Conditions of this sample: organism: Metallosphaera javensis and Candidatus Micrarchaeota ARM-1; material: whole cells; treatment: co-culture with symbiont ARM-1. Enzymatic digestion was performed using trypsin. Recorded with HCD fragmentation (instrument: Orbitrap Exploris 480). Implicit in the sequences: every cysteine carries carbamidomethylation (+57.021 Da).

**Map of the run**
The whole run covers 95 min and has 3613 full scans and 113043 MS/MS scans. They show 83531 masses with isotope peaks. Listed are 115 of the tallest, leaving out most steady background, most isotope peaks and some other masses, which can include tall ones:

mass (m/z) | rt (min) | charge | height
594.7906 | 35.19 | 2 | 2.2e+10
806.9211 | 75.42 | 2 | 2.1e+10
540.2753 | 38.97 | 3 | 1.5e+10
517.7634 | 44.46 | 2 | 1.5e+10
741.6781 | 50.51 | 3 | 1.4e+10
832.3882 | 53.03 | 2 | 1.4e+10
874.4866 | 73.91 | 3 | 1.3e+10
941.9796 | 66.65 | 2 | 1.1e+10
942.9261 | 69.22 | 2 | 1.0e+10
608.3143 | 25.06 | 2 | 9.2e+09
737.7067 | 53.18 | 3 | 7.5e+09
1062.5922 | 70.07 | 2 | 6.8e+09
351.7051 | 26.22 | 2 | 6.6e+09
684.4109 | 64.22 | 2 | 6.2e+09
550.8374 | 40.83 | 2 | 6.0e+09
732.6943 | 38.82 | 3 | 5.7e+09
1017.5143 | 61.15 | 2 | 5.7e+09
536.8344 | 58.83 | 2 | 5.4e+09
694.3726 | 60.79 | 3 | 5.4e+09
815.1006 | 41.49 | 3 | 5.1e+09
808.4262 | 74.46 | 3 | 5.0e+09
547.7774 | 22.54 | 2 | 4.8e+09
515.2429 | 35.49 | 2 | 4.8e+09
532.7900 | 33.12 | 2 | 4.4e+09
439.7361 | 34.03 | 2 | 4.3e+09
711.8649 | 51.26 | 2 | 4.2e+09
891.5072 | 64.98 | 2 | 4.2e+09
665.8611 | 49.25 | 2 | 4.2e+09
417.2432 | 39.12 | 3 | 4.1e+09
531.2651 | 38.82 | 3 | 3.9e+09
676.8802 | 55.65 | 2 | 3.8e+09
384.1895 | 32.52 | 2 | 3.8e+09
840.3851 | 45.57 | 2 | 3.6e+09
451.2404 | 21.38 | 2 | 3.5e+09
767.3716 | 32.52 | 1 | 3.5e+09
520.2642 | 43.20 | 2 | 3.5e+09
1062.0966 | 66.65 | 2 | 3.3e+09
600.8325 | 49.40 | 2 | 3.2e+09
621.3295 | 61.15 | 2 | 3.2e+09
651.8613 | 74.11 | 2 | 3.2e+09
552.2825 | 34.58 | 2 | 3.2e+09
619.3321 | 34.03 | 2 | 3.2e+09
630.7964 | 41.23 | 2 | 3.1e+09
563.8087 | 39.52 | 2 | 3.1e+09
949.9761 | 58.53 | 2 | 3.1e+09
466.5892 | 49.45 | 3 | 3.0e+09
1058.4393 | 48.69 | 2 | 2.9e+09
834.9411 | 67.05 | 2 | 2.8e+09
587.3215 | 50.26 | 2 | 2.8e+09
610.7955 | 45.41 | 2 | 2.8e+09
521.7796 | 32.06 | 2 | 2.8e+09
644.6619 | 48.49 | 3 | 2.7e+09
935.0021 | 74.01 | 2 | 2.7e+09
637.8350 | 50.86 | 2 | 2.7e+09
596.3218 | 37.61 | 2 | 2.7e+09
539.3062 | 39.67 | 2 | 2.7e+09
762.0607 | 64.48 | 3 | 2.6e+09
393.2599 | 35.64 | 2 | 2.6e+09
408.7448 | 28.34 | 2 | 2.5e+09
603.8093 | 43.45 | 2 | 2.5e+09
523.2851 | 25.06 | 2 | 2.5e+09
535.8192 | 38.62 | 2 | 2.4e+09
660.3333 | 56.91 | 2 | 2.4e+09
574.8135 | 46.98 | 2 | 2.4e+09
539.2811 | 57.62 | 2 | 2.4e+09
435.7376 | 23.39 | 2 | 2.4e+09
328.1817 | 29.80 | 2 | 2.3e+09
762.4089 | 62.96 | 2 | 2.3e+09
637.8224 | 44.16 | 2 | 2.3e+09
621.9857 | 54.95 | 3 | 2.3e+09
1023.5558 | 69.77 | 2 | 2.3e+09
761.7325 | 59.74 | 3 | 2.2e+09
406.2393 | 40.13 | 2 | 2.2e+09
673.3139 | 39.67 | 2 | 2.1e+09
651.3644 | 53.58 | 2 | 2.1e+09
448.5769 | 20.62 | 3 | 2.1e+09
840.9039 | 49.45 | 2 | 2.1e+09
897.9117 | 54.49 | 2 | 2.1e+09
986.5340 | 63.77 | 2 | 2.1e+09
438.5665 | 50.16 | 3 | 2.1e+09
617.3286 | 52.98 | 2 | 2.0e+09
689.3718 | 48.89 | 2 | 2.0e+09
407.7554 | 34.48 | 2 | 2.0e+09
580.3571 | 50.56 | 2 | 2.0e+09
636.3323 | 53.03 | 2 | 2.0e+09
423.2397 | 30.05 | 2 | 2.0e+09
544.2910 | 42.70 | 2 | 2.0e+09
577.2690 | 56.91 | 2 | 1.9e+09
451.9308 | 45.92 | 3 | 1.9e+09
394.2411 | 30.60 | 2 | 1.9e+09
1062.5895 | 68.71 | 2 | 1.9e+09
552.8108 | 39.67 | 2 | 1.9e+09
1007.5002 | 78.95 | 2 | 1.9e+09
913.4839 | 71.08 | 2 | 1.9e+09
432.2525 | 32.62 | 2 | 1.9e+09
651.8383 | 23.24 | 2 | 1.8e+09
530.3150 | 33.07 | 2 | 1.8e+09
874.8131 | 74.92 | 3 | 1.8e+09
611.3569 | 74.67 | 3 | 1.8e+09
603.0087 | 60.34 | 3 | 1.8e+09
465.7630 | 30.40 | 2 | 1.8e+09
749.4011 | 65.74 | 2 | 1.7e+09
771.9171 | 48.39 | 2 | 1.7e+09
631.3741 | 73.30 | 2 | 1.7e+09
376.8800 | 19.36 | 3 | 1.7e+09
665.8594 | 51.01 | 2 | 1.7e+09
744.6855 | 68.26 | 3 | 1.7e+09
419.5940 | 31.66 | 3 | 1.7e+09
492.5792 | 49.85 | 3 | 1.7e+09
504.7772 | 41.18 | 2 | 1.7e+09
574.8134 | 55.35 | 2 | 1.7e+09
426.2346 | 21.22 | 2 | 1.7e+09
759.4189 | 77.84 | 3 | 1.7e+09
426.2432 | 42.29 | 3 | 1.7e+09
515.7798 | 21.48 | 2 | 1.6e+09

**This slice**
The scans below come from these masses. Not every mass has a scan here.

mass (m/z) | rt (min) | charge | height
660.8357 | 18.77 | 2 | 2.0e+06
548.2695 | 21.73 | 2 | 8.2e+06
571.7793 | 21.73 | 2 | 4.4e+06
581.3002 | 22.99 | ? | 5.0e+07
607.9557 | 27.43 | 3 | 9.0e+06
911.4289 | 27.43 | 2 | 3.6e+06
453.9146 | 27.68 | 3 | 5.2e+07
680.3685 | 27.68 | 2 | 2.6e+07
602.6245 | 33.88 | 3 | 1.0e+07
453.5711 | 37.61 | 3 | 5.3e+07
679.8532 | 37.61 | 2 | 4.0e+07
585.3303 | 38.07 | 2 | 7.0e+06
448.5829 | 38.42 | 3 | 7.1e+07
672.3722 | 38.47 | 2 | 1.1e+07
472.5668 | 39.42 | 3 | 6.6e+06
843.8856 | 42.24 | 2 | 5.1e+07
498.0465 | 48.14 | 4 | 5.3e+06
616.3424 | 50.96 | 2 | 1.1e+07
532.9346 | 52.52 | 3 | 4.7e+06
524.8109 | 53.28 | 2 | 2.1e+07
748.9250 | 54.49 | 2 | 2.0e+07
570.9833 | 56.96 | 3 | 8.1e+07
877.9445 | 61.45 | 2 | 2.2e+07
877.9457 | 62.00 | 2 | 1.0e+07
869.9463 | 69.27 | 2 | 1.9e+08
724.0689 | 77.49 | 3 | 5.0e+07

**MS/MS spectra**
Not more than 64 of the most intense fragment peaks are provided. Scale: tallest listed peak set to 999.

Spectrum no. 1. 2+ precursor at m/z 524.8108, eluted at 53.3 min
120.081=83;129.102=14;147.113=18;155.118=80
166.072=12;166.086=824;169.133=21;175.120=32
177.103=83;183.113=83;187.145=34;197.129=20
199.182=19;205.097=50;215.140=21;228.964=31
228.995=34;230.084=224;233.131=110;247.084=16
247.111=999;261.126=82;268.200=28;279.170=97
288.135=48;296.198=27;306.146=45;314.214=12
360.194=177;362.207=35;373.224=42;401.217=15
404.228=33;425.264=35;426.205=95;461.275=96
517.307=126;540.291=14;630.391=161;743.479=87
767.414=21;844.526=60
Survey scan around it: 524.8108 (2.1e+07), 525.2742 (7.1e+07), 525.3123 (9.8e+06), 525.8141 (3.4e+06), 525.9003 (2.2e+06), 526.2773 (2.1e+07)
Leading candidate: GFTLILQTR 99%
Ion assignments:
ion	m/z
y1	175.120
y3	404.228
y4	517.307
y5	630.391
y6	743.479
y7	844.526
b2	205.097
b3	306.146
b3-H2O	288.135
b4-H2O	401.217
a2	177.103
immonium F	120.081

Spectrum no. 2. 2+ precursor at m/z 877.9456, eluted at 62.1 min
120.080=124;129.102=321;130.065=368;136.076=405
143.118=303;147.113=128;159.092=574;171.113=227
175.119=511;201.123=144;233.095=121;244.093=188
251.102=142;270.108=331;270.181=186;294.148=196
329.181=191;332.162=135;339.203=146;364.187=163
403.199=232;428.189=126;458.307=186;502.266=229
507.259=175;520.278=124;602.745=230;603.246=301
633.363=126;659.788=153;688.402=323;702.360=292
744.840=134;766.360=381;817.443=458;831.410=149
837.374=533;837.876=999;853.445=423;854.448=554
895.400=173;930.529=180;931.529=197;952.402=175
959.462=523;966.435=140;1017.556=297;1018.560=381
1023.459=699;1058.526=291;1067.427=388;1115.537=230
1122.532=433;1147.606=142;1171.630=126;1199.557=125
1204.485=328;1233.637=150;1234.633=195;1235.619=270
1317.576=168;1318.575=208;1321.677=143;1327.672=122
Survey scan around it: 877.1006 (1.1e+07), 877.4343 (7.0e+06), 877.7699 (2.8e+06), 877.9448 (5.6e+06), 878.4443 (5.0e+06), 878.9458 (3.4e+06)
Leading candidate: GIVSYLVGAEGAMNVM(ox)K 99%
Ion assignments:
ion	m/z
y1	147.113
y2	294.148
y4	507.259
y7	766.360
y8	895.400
y9	966.435
y10	1023.459
y11	1122.532
y12	1235.619
b2	171.113
b3	270.181
b5	520.278
b6	633.363
y1-H2O	129.102
y7-CH4SO	702.360
y10-CH4SO	959.462
y11-CH4SO	1058.526
b4-H2O	339.203
b5-H2O	502.266
a2	143.118
int SYL	364.187
immonium Y	136.076
Another precursor seems to contribute: KLYGEYVPGDWSSESLETEAIVR, 3+, precursor 876.77. Ions: y1 175.119, y4 458.307, y6 688.402, y7 817.443, b7 853.445, y8 930.529, y9 1017.556, y11 1233.637

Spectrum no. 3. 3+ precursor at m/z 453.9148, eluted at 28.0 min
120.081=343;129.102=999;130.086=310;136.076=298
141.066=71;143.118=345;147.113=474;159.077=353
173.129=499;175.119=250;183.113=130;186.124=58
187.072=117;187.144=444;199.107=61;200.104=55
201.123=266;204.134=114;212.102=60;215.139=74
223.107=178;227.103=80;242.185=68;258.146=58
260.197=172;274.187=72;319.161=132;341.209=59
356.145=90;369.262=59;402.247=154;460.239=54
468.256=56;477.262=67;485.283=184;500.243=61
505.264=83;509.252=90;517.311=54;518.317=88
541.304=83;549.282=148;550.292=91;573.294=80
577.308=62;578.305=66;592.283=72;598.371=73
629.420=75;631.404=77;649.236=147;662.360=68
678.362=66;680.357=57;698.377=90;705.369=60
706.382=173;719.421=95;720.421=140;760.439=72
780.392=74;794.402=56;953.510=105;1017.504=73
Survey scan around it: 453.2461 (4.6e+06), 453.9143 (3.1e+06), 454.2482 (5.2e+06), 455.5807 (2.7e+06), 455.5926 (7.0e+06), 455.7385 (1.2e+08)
Leading candidate: TLKPEELM(ox)QVR 99%
Ion assignments:
ion	m/z
y1	175.119
y2	274.187
y3	402.247
y4	549.282
y5	662.360
y8	1017.504
y8^2	509.252
y9^2	573.294
b2	215.139
b6	698.377
y4-CH4SO	485.283
y5-CH4SO	598.371
y8-CH4SO	953.510
y8-H2O^2	500.243
y9-CH4SO^2	541.304
b6-H2O	680.357
a2	187.144

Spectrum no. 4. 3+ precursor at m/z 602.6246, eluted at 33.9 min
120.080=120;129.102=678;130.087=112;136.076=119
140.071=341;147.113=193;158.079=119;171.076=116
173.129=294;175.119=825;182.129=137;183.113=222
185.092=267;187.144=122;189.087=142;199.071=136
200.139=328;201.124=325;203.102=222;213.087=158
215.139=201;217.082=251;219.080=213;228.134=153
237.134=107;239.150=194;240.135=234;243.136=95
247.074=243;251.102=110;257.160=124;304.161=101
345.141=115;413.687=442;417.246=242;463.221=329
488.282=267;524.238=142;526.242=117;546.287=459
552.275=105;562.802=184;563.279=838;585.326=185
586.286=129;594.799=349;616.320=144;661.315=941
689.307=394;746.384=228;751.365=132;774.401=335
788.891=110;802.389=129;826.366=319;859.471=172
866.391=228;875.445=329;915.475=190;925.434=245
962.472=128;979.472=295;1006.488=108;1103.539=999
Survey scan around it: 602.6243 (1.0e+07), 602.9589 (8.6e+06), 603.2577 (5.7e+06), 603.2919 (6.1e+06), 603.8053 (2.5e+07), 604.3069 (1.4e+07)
Leading candidate: no confident match

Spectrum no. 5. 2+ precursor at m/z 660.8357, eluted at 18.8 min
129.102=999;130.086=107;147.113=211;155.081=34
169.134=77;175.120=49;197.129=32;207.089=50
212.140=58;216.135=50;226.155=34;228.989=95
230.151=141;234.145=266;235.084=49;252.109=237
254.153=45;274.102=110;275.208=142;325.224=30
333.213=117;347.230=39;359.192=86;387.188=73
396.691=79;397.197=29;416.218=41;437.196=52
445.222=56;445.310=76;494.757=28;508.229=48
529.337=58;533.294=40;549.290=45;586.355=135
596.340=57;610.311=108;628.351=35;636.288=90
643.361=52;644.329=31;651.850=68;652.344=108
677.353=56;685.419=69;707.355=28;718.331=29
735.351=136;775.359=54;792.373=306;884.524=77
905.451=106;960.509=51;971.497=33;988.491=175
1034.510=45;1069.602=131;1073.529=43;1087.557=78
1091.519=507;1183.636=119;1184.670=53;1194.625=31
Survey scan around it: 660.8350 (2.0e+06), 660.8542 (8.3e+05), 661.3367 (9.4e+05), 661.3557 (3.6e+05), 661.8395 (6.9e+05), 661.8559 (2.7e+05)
Leading candidate: TKGEIDQSDSIK 95%
Ion assignments:
ion	m/z
y1	147.113
y3	347.230
y5	549.290
y6	677.353
y7	792.373
y7^2	396.691
y8	905.451
y9	1034.510
y10	1091.519
y11^2	610.311
b2	230.151
b4	416.218
b6	644.329
y1-H2O	129.102
y1-NH3	130.086
y4-NH3	445.222
y7-NH3	775.359
y10-H2O	1073.529
b2-H2O	212.140

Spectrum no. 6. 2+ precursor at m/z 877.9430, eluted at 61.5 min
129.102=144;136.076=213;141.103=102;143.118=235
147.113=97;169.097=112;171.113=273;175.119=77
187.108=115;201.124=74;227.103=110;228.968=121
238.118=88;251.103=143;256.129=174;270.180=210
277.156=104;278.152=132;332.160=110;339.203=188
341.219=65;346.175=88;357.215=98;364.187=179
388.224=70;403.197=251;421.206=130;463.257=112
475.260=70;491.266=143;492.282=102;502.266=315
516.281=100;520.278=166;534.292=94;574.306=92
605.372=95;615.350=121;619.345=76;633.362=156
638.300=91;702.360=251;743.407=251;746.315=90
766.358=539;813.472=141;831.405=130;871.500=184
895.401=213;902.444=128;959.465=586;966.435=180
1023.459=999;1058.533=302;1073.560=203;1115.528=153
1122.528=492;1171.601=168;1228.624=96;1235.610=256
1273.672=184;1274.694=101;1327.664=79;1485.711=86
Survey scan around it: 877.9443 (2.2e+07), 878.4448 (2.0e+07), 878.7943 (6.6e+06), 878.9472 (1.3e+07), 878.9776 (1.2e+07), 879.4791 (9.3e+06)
The same precursor as scan 2. A modification may sit on another residue here, which would move the fragments between the two sites. The peaks in common include that scan's b6, y1, y7, y8, y9, y10, y11 and y12.
Leading candidate: GIVSYLVGAEGAM(ox)NVMK 99%
Ion assignments:
ion	m/z
y1	147.113
y2	278.152
y4	491.266
y5	638.300
y7	766.358
y8	895.401
y9	966.435
y10	1023.459
y11	1122.528
y12	1235.610
y14	1485.711
b2	171.113
b3	270.180
b4	357.215
b5	520.278
b6	633.362
y1-H2O	129.102
y5-CH4SO	574.306
y7-CH4SO	702.360
y8-CH4SO	831.405
y9-CH4SO	902.444
y10-CH4SO	959.465
y11-CH4SO	1058.533
b4-H2O	339.203
b5-H2O	502.266
b6-H2O	615.350
a2	143.118
a5	492.282
int VS-H2O	169.097
int VS	187.108
int SY	251.103
int YL	277.156
int LVGA	341.219
int SYL-H2O	346.175
int SYL	364.187
int IVSY	463.257
immonium Y	136.076

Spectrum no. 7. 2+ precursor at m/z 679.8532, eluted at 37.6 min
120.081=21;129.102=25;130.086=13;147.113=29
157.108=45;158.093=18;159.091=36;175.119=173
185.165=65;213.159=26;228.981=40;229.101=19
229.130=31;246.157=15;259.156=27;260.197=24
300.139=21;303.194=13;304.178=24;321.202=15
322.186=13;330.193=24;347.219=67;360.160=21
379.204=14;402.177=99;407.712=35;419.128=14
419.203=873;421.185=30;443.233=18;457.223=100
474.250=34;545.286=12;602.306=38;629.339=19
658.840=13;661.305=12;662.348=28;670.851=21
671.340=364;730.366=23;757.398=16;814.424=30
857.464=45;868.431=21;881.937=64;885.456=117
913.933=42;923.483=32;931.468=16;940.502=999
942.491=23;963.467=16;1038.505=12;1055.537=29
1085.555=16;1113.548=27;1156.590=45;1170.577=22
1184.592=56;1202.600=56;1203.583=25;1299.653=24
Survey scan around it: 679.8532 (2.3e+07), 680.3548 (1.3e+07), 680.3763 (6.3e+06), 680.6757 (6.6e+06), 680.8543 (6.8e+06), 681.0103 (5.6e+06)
Leading candidate: RFDPLQGAPMAR 99%
Ion assignments:
ion	m/z
y1	175.119
y2	246.157
y4	474.250
y5	545.286
y6	602.306
y7	730.366
y9	940.502
y10	1055.537
y11	1202.600
b2	304.178
b3	419.203
b5	629.339
b6	757.398
b6^2	379.204
b7	814.424
b7^2	407.712
b8	885.456
b8^2	443.233
b10	1113.548
b11	1184.592
y1-H2O	157.108
y1-NH3	158.093
y2-NH3	229.130
y4-NH3	457.223
y9-NH3	923.483
y10-NH3	1038.505
b3-NH3	402.177
b8-NH3	868.431
a8	857.464
a10	1085.555
a11	1156.590
precursor-H2O^2	670.851
precursor-NH3^2	671.340
int PM	229.101
int APM	300.139
immonium F	120.081

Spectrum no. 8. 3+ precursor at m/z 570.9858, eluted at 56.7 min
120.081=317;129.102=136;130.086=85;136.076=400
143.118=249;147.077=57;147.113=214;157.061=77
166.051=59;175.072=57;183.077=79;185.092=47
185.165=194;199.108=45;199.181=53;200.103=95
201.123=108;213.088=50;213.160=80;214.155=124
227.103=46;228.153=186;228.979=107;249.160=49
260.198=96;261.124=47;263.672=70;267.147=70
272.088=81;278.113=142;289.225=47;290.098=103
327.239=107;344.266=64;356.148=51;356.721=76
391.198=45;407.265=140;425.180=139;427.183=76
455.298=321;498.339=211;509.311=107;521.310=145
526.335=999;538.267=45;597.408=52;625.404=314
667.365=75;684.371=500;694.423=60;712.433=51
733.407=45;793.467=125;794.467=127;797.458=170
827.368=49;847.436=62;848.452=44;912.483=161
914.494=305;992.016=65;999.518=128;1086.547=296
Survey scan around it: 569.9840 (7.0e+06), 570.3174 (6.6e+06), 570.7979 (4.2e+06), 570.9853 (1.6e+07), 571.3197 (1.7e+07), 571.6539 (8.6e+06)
Leading candidate: K(me)AIQAVSSDIYNFLK 90%
Ion assignments:
ion	m/z
y1	147.113
y2	260.198
y3	407.265
y4	521.310
y5	684.371
y6	797.458
y7	912.483
y8	999.518
y9	1086.547
b2	214.155
b3	327.239
b4	455.298
b4^2	228.153
b5	526.335
b5^2	263.672
b6	625.404
b7	712.433
b7^2	356.721
b9	914.494
y1-H2O	129.102
y1-NH3	130.086
b5-NH3	509.311
b7-H2O	694.423
a5	498.339
a6	597.408
int SS-CO	147.077
int SS-H2O	157.061
int SS	175.072
int QA	200.103
int SSD-H2O	272.088
int YN	278.113
int SSD	290.098
int IYN	391.198
int YNF	425.180
int IYNF	538.267
immonium F	120.081
immonium Y	136.076

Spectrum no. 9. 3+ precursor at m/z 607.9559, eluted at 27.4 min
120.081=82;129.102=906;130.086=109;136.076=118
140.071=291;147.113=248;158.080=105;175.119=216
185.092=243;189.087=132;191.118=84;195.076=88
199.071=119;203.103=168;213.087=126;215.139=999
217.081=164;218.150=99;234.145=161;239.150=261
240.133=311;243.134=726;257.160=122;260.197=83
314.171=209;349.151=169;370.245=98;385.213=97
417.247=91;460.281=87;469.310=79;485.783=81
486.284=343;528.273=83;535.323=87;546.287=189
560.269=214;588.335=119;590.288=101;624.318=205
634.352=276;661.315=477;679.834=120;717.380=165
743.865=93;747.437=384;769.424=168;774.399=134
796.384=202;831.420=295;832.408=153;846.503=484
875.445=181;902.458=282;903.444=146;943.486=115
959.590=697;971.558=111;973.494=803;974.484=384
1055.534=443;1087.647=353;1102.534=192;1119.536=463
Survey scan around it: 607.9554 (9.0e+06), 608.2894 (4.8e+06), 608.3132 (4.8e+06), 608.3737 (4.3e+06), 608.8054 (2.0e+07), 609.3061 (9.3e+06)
Leading candidate: no reliable match

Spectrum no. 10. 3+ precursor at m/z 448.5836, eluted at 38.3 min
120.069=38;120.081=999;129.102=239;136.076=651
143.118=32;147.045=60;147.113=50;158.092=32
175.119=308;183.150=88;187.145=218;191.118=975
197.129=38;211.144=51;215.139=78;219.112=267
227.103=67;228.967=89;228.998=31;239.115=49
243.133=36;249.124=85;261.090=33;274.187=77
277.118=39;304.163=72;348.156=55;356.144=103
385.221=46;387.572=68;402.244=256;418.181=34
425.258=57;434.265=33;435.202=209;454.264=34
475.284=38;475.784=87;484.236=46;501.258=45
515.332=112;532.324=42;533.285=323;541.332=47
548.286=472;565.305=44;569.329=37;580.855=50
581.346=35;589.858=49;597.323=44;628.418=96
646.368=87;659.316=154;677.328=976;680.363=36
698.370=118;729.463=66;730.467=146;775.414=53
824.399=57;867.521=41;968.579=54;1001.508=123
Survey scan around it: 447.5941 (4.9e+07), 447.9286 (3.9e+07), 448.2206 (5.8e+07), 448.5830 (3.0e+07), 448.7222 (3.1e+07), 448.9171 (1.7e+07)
Compared with scan 3, this peptide measures about 15.99 Da lighter. Recurring here: that scan's b2, b6, y1, y2 and y3. Shifted by that mass, divided by the ion's charge: that scan's y4 to 533.285, y5 to 646.368, y8 to 1001.508, y8^2 to 501.258, y9^2 to 565.305.
Leading candidate: TLKPEELMQVR 99%
Ion assignments:
ion	m/z
y1	175.119
y2	274.187
y3	402.244
y4	533.285
y5	646.368
y6	775.414
y8	1001.508
y8^2	501.258
y9^2	565.305
b2	215.139
b5	569.329
b6	698.370
y1-NH3	158.092
y3-NH3	385.221
b2-H2O	197.129
b6-H2O	680.363
a2	187.145
a5	541.332
int PEE	356.144

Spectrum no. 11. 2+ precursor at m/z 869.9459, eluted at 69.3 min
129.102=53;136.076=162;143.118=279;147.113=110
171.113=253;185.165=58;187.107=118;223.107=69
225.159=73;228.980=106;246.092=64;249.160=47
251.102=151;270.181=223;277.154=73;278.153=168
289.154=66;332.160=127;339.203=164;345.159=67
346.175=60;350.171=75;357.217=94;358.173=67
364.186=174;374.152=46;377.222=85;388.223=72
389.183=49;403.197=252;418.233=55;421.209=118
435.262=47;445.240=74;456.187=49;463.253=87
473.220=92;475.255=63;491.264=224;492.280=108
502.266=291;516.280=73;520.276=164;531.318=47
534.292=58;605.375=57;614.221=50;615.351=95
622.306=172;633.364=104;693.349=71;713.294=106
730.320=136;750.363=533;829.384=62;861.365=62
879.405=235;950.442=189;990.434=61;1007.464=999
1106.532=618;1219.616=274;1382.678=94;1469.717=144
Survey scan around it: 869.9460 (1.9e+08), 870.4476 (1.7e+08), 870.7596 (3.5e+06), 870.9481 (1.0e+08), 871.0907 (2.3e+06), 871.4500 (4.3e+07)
Relative to scan 6, the neutral mass is about 15.99 Da lighter. Shared peaks include scan 6's b2, b3, b5, b6, y1, y2 and y4. Moved by the same mass: scan 6's y5 to 622.306, y7 to 750.363, y8 to 879.405, y9 to 950.442, y10 to 1007.464.
Leading candidate: GIVSYLVGAEGAMNVMK 99%
Ion assignments:
ion	m/z
y1	147.113
y2	278.153
y3	377.222
y4	491.264
y5	622.306
y7	750.363
y8	879.405
y9	950.442
y10	1007.464
y11	1106.532
y12	1219.616
y13	1382.678
y14	1469.717
b2	171.113
b3	270.181
b5	520.276
b6	633.364
y1-H2O	129.102
y10-NH3	990.434
b4-H2O	339.203
b5-H2O	502.266
b6-H2O	615.351
a2	143.118
a5	492.280
int VS	187.107
int SY-CO	223.107
int MN	246.092
int YL-CO	249.160
int SY	251.102
int YL	277.154
int VSY-H2O	332.160
int MNV	345.159
int SYL-H2O	346.175
int VSY	350.171
int SYL	364.186
int GAMN	374.152
int IVSY	463.253
immonium Y	136.076

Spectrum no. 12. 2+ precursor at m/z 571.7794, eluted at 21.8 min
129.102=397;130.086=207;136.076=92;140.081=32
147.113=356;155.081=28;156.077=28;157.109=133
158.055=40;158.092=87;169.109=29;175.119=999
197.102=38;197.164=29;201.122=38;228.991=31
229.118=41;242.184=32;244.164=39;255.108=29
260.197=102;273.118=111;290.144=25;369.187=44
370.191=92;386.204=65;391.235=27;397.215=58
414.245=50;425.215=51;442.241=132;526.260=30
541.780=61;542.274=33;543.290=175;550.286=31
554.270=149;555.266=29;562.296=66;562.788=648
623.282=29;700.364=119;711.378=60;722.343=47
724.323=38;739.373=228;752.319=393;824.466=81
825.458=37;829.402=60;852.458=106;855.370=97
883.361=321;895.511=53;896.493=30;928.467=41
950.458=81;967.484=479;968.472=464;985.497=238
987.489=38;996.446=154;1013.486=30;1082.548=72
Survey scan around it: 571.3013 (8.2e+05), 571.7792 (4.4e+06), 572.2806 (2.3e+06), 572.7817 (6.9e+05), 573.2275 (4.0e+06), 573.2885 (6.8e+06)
Leading candidate: YRDTSEMLK 99%
Ion assignments:
ion	m/z
y1	147.113
y2	260.197
y3	391.235
b5	623.282
b6	752.319
b7	883.361
b8	996.446
y1-H2O	129.102
y1-NH3	130.086
y2-H2O	242.184
a6	724.323
a7	855.370
immonium Y	136.076

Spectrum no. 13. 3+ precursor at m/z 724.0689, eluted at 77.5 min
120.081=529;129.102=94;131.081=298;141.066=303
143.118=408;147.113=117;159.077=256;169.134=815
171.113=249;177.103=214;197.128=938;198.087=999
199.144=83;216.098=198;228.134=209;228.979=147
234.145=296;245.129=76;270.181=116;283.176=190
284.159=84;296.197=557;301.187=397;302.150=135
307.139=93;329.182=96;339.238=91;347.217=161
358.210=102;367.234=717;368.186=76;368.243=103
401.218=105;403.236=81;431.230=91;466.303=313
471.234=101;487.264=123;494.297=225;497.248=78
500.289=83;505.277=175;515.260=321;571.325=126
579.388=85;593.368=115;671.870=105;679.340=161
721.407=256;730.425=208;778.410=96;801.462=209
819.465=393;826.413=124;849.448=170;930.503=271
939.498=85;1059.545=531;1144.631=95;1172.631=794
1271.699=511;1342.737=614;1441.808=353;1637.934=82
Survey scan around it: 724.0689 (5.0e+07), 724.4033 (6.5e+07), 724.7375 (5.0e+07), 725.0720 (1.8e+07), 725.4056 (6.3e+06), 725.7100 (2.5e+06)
Leading candidate: GTGLGFPVVAVIEEAHVFLSK 99%
Ion assignments:
ion	m/z
y1	147.113
y2	234.145
y4	494.297
y5	593.368
y6	730.425
y7	801.462
y8	930.503
y9	1059.545
y10	1172.631
y11	1271.699
y12	1342.737
y12^2	671.870
y13	1441.808
y13^2	721.407
y15	1637.934
y15^2	819.465
b2	159.077
b3	216.098
b4	329.182
y1-H2O	129.102
b2-H2O	141.066
b3-H2O	198.087
b6-H2O	515.260
a2	131.081
a4	301.187
int GL-CO	143.118
int PV-CO	169.134
int GL	171.113
int PV	197.128
int VV	199.144
int GLG	228.134
int FP	245.129
int VVA	270.181
int PVV	296.197
int GFP	302.150
int PVVA	367.234
int GFPV	401.218
int PVVAV	466.303
int PVVAVI	579.388
immonium F	120.081

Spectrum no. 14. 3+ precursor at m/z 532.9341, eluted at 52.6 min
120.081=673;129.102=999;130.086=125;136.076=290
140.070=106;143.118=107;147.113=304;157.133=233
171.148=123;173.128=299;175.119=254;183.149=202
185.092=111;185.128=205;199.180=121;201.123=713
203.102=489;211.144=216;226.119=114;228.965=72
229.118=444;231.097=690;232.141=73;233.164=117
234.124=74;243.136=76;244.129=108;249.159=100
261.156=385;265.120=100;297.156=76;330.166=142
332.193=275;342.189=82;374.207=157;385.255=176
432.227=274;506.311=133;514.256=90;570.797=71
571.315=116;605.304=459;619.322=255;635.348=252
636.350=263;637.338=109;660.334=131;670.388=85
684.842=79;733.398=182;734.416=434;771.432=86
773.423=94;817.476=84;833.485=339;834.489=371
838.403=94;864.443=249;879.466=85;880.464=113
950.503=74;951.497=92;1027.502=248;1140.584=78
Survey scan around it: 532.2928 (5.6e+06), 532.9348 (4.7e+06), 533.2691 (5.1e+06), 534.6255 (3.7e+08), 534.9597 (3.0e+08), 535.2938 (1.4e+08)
Leading candidate: VEMPLYMKPFEGR 99%
Ion assignments:
ion	m/z
y1	175.119
y2	232.141
y5	605.304
y6	733.398
y7	864.443
y8	1027.502
y8^2	514.256
y9	1140.584
y9^2	570.797
y10^2	619.322
y11^2	684.842
b2	229.118
a2	201.123
int PLY	374.207
immonium F	120.081
immonium Y	136.076

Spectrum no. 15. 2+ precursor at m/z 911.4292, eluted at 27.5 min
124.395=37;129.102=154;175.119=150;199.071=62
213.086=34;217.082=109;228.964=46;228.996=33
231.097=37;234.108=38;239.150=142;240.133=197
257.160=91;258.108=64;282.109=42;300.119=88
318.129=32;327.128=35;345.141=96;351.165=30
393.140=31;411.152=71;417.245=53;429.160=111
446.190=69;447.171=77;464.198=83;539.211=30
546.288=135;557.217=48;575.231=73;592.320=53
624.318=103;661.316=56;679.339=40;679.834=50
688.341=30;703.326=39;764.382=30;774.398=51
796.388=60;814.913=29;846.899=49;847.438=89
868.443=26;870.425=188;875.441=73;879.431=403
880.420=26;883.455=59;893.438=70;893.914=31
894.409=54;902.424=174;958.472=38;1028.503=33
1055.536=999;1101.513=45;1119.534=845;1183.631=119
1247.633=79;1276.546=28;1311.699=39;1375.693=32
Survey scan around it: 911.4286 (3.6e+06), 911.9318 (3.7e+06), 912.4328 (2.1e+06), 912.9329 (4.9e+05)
Leading candidate: none found

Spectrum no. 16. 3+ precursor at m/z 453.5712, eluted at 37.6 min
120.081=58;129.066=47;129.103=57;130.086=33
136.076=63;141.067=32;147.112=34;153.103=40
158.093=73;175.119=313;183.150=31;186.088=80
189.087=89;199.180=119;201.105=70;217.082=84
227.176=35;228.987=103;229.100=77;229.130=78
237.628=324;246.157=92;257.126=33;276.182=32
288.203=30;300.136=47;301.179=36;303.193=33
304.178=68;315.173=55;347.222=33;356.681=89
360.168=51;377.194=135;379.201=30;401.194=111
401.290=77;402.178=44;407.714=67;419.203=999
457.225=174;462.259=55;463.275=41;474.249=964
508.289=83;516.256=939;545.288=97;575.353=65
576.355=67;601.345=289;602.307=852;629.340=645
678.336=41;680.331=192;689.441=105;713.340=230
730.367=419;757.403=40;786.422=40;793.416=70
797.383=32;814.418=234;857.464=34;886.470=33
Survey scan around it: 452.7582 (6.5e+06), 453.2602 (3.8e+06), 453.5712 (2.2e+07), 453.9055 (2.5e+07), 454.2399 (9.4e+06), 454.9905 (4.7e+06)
The same neutral mass as scan 7, at another charge and at about the same time. Recurring here: that scan's b7, b7^2, y1, y2, y4, y5, y6 and y7.
Leading candidate: RFDPLQGAPMAR 99%
Ion assignments:
ion	m/z
y1	175.119
y2	246.157
y3	377.194
y4	474.249
y4^2	237.628
y5	545.288
y6	602.307
y7	730.367
b2	304.178
b3	419.203
b4	516.256
b5	629.340
b5^2	315.173
b6	757.403
b6^2	379.201
b7	814.418
b7^2	407.714
y1-NH3	158.093
y2-NH3	229.130
y3-NH3	360.168
y4-NH3	457.225
y7-NH3	713.340
b3-H2O	401.194
b3-NH3	402.178
a2	276.182
a5	601.345
a7	786.422
int GA	129.066
int QG	186.088
int PM-CO	201.105
int PM	229.100
int QGA	257.126
int APM	300.136
immonium F	120.081

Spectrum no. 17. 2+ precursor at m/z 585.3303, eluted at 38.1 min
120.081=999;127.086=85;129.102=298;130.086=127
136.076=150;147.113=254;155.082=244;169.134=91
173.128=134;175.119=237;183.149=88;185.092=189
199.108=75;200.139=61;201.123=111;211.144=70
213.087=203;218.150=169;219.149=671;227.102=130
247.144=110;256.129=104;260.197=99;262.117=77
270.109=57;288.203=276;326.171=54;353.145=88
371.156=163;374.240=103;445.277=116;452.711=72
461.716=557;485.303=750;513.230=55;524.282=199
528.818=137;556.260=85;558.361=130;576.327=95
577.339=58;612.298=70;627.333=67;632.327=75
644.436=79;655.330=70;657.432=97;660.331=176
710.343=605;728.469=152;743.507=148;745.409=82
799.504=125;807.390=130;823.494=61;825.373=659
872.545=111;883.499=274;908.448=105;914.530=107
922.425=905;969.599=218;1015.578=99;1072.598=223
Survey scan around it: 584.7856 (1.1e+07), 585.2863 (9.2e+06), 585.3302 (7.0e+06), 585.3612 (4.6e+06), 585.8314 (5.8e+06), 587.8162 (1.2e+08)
Leading candidate: PGTDAAVLAGVAK 99%
Ion assignments:
ion	m/z
y1	147.113
y2	218.150
y4	374.240
y5	445.277
y6	558.361
y7	657.432
y8	728.469
y9	799.504
y10	914.530
y11	1015.578
y12	1072.598
b2	155.082
b3	256.129
b4	371.156
b6	513.230
b7	612.298
y1-H2O	129.102
y1-NH3	130.086
y2-H2O	200.139
y2-NH3	201.123
b4-H2O	353.145
a2	127.086
precursor-H2O^2	576.327

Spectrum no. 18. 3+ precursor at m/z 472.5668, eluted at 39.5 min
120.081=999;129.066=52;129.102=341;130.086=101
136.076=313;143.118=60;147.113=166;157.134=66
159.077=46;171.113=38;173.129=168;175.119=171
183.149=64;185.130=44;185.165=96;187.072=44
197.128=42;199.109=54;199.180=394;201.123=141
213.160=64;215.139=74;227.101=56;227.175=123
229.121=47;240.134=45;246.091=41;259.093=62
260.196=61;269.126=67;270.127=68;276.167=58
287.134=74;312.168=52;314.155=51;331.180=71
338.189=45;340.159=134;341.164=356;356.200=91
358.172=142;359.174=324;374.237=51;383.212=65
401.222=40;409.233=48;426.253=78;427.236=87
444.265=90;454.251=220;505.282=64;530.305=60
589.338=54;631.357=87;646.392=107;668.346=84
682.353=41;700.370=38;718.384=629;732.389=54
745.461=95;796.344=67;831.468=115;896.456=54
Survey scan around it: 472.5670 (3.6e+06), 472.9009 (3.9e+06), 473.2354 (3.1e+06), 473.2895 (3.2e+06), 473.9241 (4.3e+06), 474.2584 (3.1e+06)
Leading candidate: FDEKEVFM(ox)NIK 75%
Ion assignments:
ion	m/z
y1	147.113
y2	260.196
y3	374.237
y5	668.346
y7	896.456
y1-H2O	129.102
y1-NH3	130.086
immonium F	120.081

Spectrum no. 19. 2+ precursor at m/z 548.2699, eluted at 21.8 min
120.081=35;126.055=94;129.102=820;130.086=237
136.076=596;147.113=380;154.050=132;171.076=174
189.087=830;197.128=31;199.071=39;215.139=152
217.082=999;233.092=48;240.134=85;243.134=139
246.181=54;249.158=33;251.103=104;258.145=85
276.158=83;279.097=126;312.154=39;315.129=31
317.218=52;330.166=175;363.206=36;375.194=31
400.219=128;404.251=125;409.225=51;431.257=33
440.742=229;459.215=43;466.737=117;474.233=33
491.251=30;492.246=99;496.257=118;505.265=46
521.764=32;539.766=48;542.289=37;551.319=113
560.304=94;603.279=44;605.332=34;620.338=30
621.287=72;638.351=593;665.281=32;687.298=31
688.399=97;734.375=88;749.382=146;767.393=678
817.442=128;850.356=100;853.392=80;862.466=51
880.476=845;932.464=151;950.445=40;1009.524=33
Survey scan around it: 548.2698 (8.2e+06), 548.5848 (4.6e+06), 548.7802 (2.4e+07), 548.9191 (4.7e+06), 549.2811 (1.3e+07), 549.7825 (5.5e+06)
Leading candidate: YDEKENAVK 99%
Ion assignments:
ion	m/z
y1	147.113
y2	246.181
y3	317.218
y4	431.257
y5	560.304
y6	688.399
y7	817.442
y7^2	409.225
y8	932.464
y8^2	466.737
b2	279.097
b5	665.281
b7	850.356
y1-H2O	129.102
y1-NH3	130.086
y5-H2O	542.289
y7-H2O^2	400.219
a2	251.103
int ENA	315.129
immonium Y	136.076

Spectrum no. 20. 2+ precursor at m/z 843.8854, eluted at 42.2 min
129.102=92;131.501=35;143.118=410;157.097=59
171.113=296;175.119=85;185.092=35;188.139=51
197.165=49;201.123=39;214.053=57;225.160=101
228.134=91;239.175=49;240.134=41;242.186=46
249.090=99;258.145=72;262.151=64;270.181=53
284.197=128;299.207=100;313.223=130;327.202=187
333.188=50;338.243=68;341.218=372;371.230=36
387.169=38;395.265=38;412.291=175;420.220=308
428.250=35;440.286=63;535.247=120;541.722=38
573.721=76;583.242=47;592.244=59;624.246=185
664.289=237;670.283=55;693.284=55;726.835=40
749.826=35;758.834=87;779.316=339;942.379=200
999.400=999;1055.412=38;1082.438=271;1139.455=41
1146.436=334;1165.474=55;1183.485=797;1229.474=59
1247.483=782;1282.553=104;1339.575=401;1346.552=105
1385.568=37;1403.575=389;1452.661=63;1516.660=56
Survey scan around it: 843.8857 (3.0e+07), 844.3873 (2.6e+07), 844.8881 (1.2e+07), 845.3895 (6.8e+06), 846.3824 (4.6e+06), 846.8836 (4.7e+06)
Leading candidate: GIIGVTM(ox)GYDEDSASR 99%
Ion assignments:
ion	m/z
y1	175.119
y2	262.151
y3	333.188
y4	420.220
y5	535.247
y6	664.289
y7	779.316
y8	942.379
y9	999.400
y10	1146.436
y10^2	573.721
y11	1247.483
y11^2	624.246
y12	1346.552
y13	1403.575
y14	1516.660
y14^2	758.834
b2	171.113
b3	284.197
b4	341.218
b5	440.286
y10-CH4SO	1082.438
y10-CH4SO^2	541.722
y11-CH4SO	1183.485
y11-H2O	1229.474
y11-CH4SO^2	592.244
y12-CH4SO	1282.553
y13-CH4SO	1339.575
y13-H2O	1385.568
y13-H2O^2	693.284
y14-CH4SO	1452.661
y14-CH4SO^2	726.835
y14-H2O^2	749.826
a2	143.118
a4	313.223
a5	412.291
int GV-CO	129.102
int GV	157.097
int VT	201.123
int GVT-H2O	240.134
int TM(ox)	249.090
int GVT	258.145
int IGV	270.181
int IGVT	371.230

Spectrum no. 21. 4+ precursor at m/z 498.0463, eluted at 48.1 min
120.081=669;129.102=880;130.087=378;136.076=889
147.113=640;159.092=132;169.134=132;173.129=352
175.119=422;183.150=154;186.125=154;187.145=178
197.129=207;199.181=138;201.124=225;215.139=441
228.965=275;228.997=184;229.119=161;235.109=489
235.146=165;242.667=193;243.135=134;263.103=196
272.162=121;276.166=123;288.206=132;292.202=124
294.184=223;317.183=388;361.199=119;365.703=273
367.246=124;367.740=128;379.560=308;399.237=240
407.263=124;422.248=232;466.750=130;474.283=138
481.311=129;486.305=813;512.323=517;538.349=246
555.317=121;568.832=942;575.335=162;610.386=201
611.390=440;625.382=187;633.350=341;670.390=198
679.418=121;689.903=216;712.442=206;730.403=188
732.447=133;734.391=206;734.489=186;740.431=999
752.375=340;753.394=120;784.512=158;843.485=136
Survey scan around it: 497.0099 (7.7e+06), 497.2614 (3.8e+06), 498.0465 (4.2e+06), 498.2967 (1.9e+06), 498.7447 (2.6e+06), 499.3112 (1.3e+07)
Leading candidate: IRELVELPLRHPELFK 99%
Ion assignments:
ion	m/z
y1	147.113
y2	294.184
y3	407.263
y5	633.350
y5^2	317.183
y9^2	568.832
y9^3	379.560
y10^2	625.382
y11^2	689.903
b3	399.237
b4	512.323
b5	611.390
b6	740.431
b10^2	610.386
y1-H2O	129.102
y1-NH3	130.087
y6-NH3	753.394
b11-NH3^2	670.390
a6	712.442
int PLR	367.246
int PLRHPE	730.403
immonium F	120.081

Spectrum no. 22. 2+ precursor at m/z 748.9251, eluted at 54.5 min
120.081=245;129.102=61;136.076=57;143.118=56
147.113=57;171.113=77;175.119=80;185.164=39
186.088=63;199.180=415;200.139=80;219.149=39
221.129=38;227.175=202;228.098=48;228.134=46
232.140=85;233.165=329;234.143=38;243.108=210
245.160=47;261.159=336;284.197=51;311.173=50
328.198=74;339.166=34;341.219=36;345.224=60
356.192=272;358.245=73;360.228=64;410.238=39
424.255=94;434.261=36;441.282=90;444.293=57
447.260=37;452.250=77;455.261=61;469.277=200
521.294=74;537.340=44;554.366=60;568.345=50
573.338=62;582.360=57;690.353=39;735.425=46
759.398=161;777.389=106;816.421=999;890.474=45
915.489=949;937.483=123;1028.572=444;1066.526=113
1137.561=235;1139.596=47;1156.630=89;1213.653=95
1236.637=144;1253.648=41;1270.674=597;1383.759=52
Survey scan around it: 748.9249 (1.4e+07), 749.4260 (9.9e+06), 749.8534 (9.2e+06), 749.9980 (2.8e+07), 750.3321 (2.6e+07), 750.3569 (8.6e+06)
Leading candidate: ILGGQIVGGEEVLGR 99%
Ion assignments:
ion	m/z
y1	175.119
y2	232.140
y3	345.224
y4	444.293
y5	573.338
y7	759.398
y8	816.421
y9	915.489
y10	1028.572
y11	1156.630
y12	1213.653
y13	1270.674
y14	1383.759
b2	227.175
b3	284.197
b4	341.219
b5	469.277
b6	582.360
y3-NH3	328.198
y11-NH3	1139.596
y13-NH3	1253.648
b5-NH3	452.250
a2	199.180
a5	441.282
a6	554.366
int LG-CO	143.118
int LG	171.113
int GQ	186.088
int LGG	228.134
int GGQ	243.108
int LGGQ	356.192
Another precursor seems to contribute: LFVAESDTLSSLSK, 2+, precursor 748.90. Ions: y1 147.113, y2 234.143, b2 261.159, b3 360.228, y4 434.261, y5 521.294, y7 735.425, y9 937.483, y10 1066.526, y11 1137.561, y12 1236.637

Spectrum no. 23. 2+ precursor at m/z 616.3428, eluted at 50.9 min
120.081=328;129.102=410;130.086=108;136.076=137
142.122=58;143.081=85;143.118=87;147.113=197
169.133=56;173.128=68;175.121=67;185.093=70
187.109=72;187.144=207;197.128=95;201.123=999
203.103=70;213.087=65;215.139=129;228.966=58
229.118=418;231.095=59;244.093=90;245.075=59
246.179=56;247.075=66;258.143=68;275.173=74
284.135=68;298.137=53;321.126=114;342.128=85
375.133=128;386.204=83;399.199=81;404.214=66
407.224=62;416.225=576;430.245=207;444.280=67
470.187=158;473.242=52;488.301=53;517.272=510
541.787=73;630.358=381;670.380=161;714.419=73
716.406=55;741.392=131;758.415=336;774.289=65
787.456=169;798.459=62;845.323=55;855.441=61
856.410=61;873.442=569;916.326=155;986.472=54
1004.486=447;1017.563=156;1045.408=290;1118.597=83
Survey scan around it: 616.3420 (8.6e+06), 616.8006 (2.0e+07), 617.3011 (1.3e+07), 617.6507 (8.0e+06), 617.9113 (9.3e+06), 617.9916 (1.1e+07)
Leading candidate: ITTEALDEIVK 90%
Ion assignments:
ion	m/z
y1	147.113
y2	246.179
y4	488.301
y6	716.406
y7	787.456
y9	1017.563
y10	1118.597
b2	215.139
y1-H2O	129.102
y1-NH3	130.086
b2-H2O	197.128
a2	187.144

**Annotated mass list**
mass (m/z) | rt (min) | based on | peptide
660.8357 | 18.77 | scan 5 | TKGEIDQSDSIK
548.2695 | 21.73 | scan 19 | YDEKENAVK
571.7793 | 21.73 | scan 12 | YRDTSEMLK
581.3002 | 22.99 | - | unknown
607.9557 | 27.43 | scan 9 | unknown
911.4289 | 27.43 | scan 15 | unknown
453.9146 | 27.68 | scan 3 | TLKPEELM(ox)QVR
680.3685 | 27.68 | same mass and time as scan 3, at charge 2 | TLKPEELM(ox)QVR
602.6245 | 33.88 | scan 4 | unknown
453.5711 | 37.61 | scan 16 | RFDPLQGAPMAR
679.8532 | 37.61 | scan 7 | RFDPLQGAPMAR
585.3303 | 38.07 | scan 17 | PGTDAAVLAGVAK
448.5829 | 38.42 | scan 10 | TLKPEELMQVR
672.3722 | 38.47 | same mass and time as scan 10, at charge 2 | TLKPEELMQVR
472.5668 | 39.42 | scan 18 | FDEKEVFM(ox)NIK (uncertain)
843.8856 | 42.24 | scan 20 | GIIGVTM(ox)GYDEDSASR
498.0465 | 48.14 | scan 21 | IRELVELPLRHPELFK
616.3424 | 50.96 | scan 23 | ITTEALDEIVK
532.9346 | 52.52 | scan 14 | VEMPLYMKPFEGR
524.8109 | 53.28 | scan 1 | GFTLILQTR
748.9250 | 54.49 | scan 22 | ILGGQIVGGEEVLGR
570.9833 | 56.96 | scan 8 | K(me)AIQAVSSDIYNFLK
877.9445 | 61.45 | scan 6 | GIVSYLVGAEGAM(ox)NVMK
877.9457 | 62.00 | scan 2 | GIVSYLVGAEGAMNVM(ox)K
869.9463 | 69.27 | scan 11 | GIVSYLVGAEGAMNVMK
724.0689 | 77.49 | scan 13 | GTGLGFPVVAVIEEAHVFLSK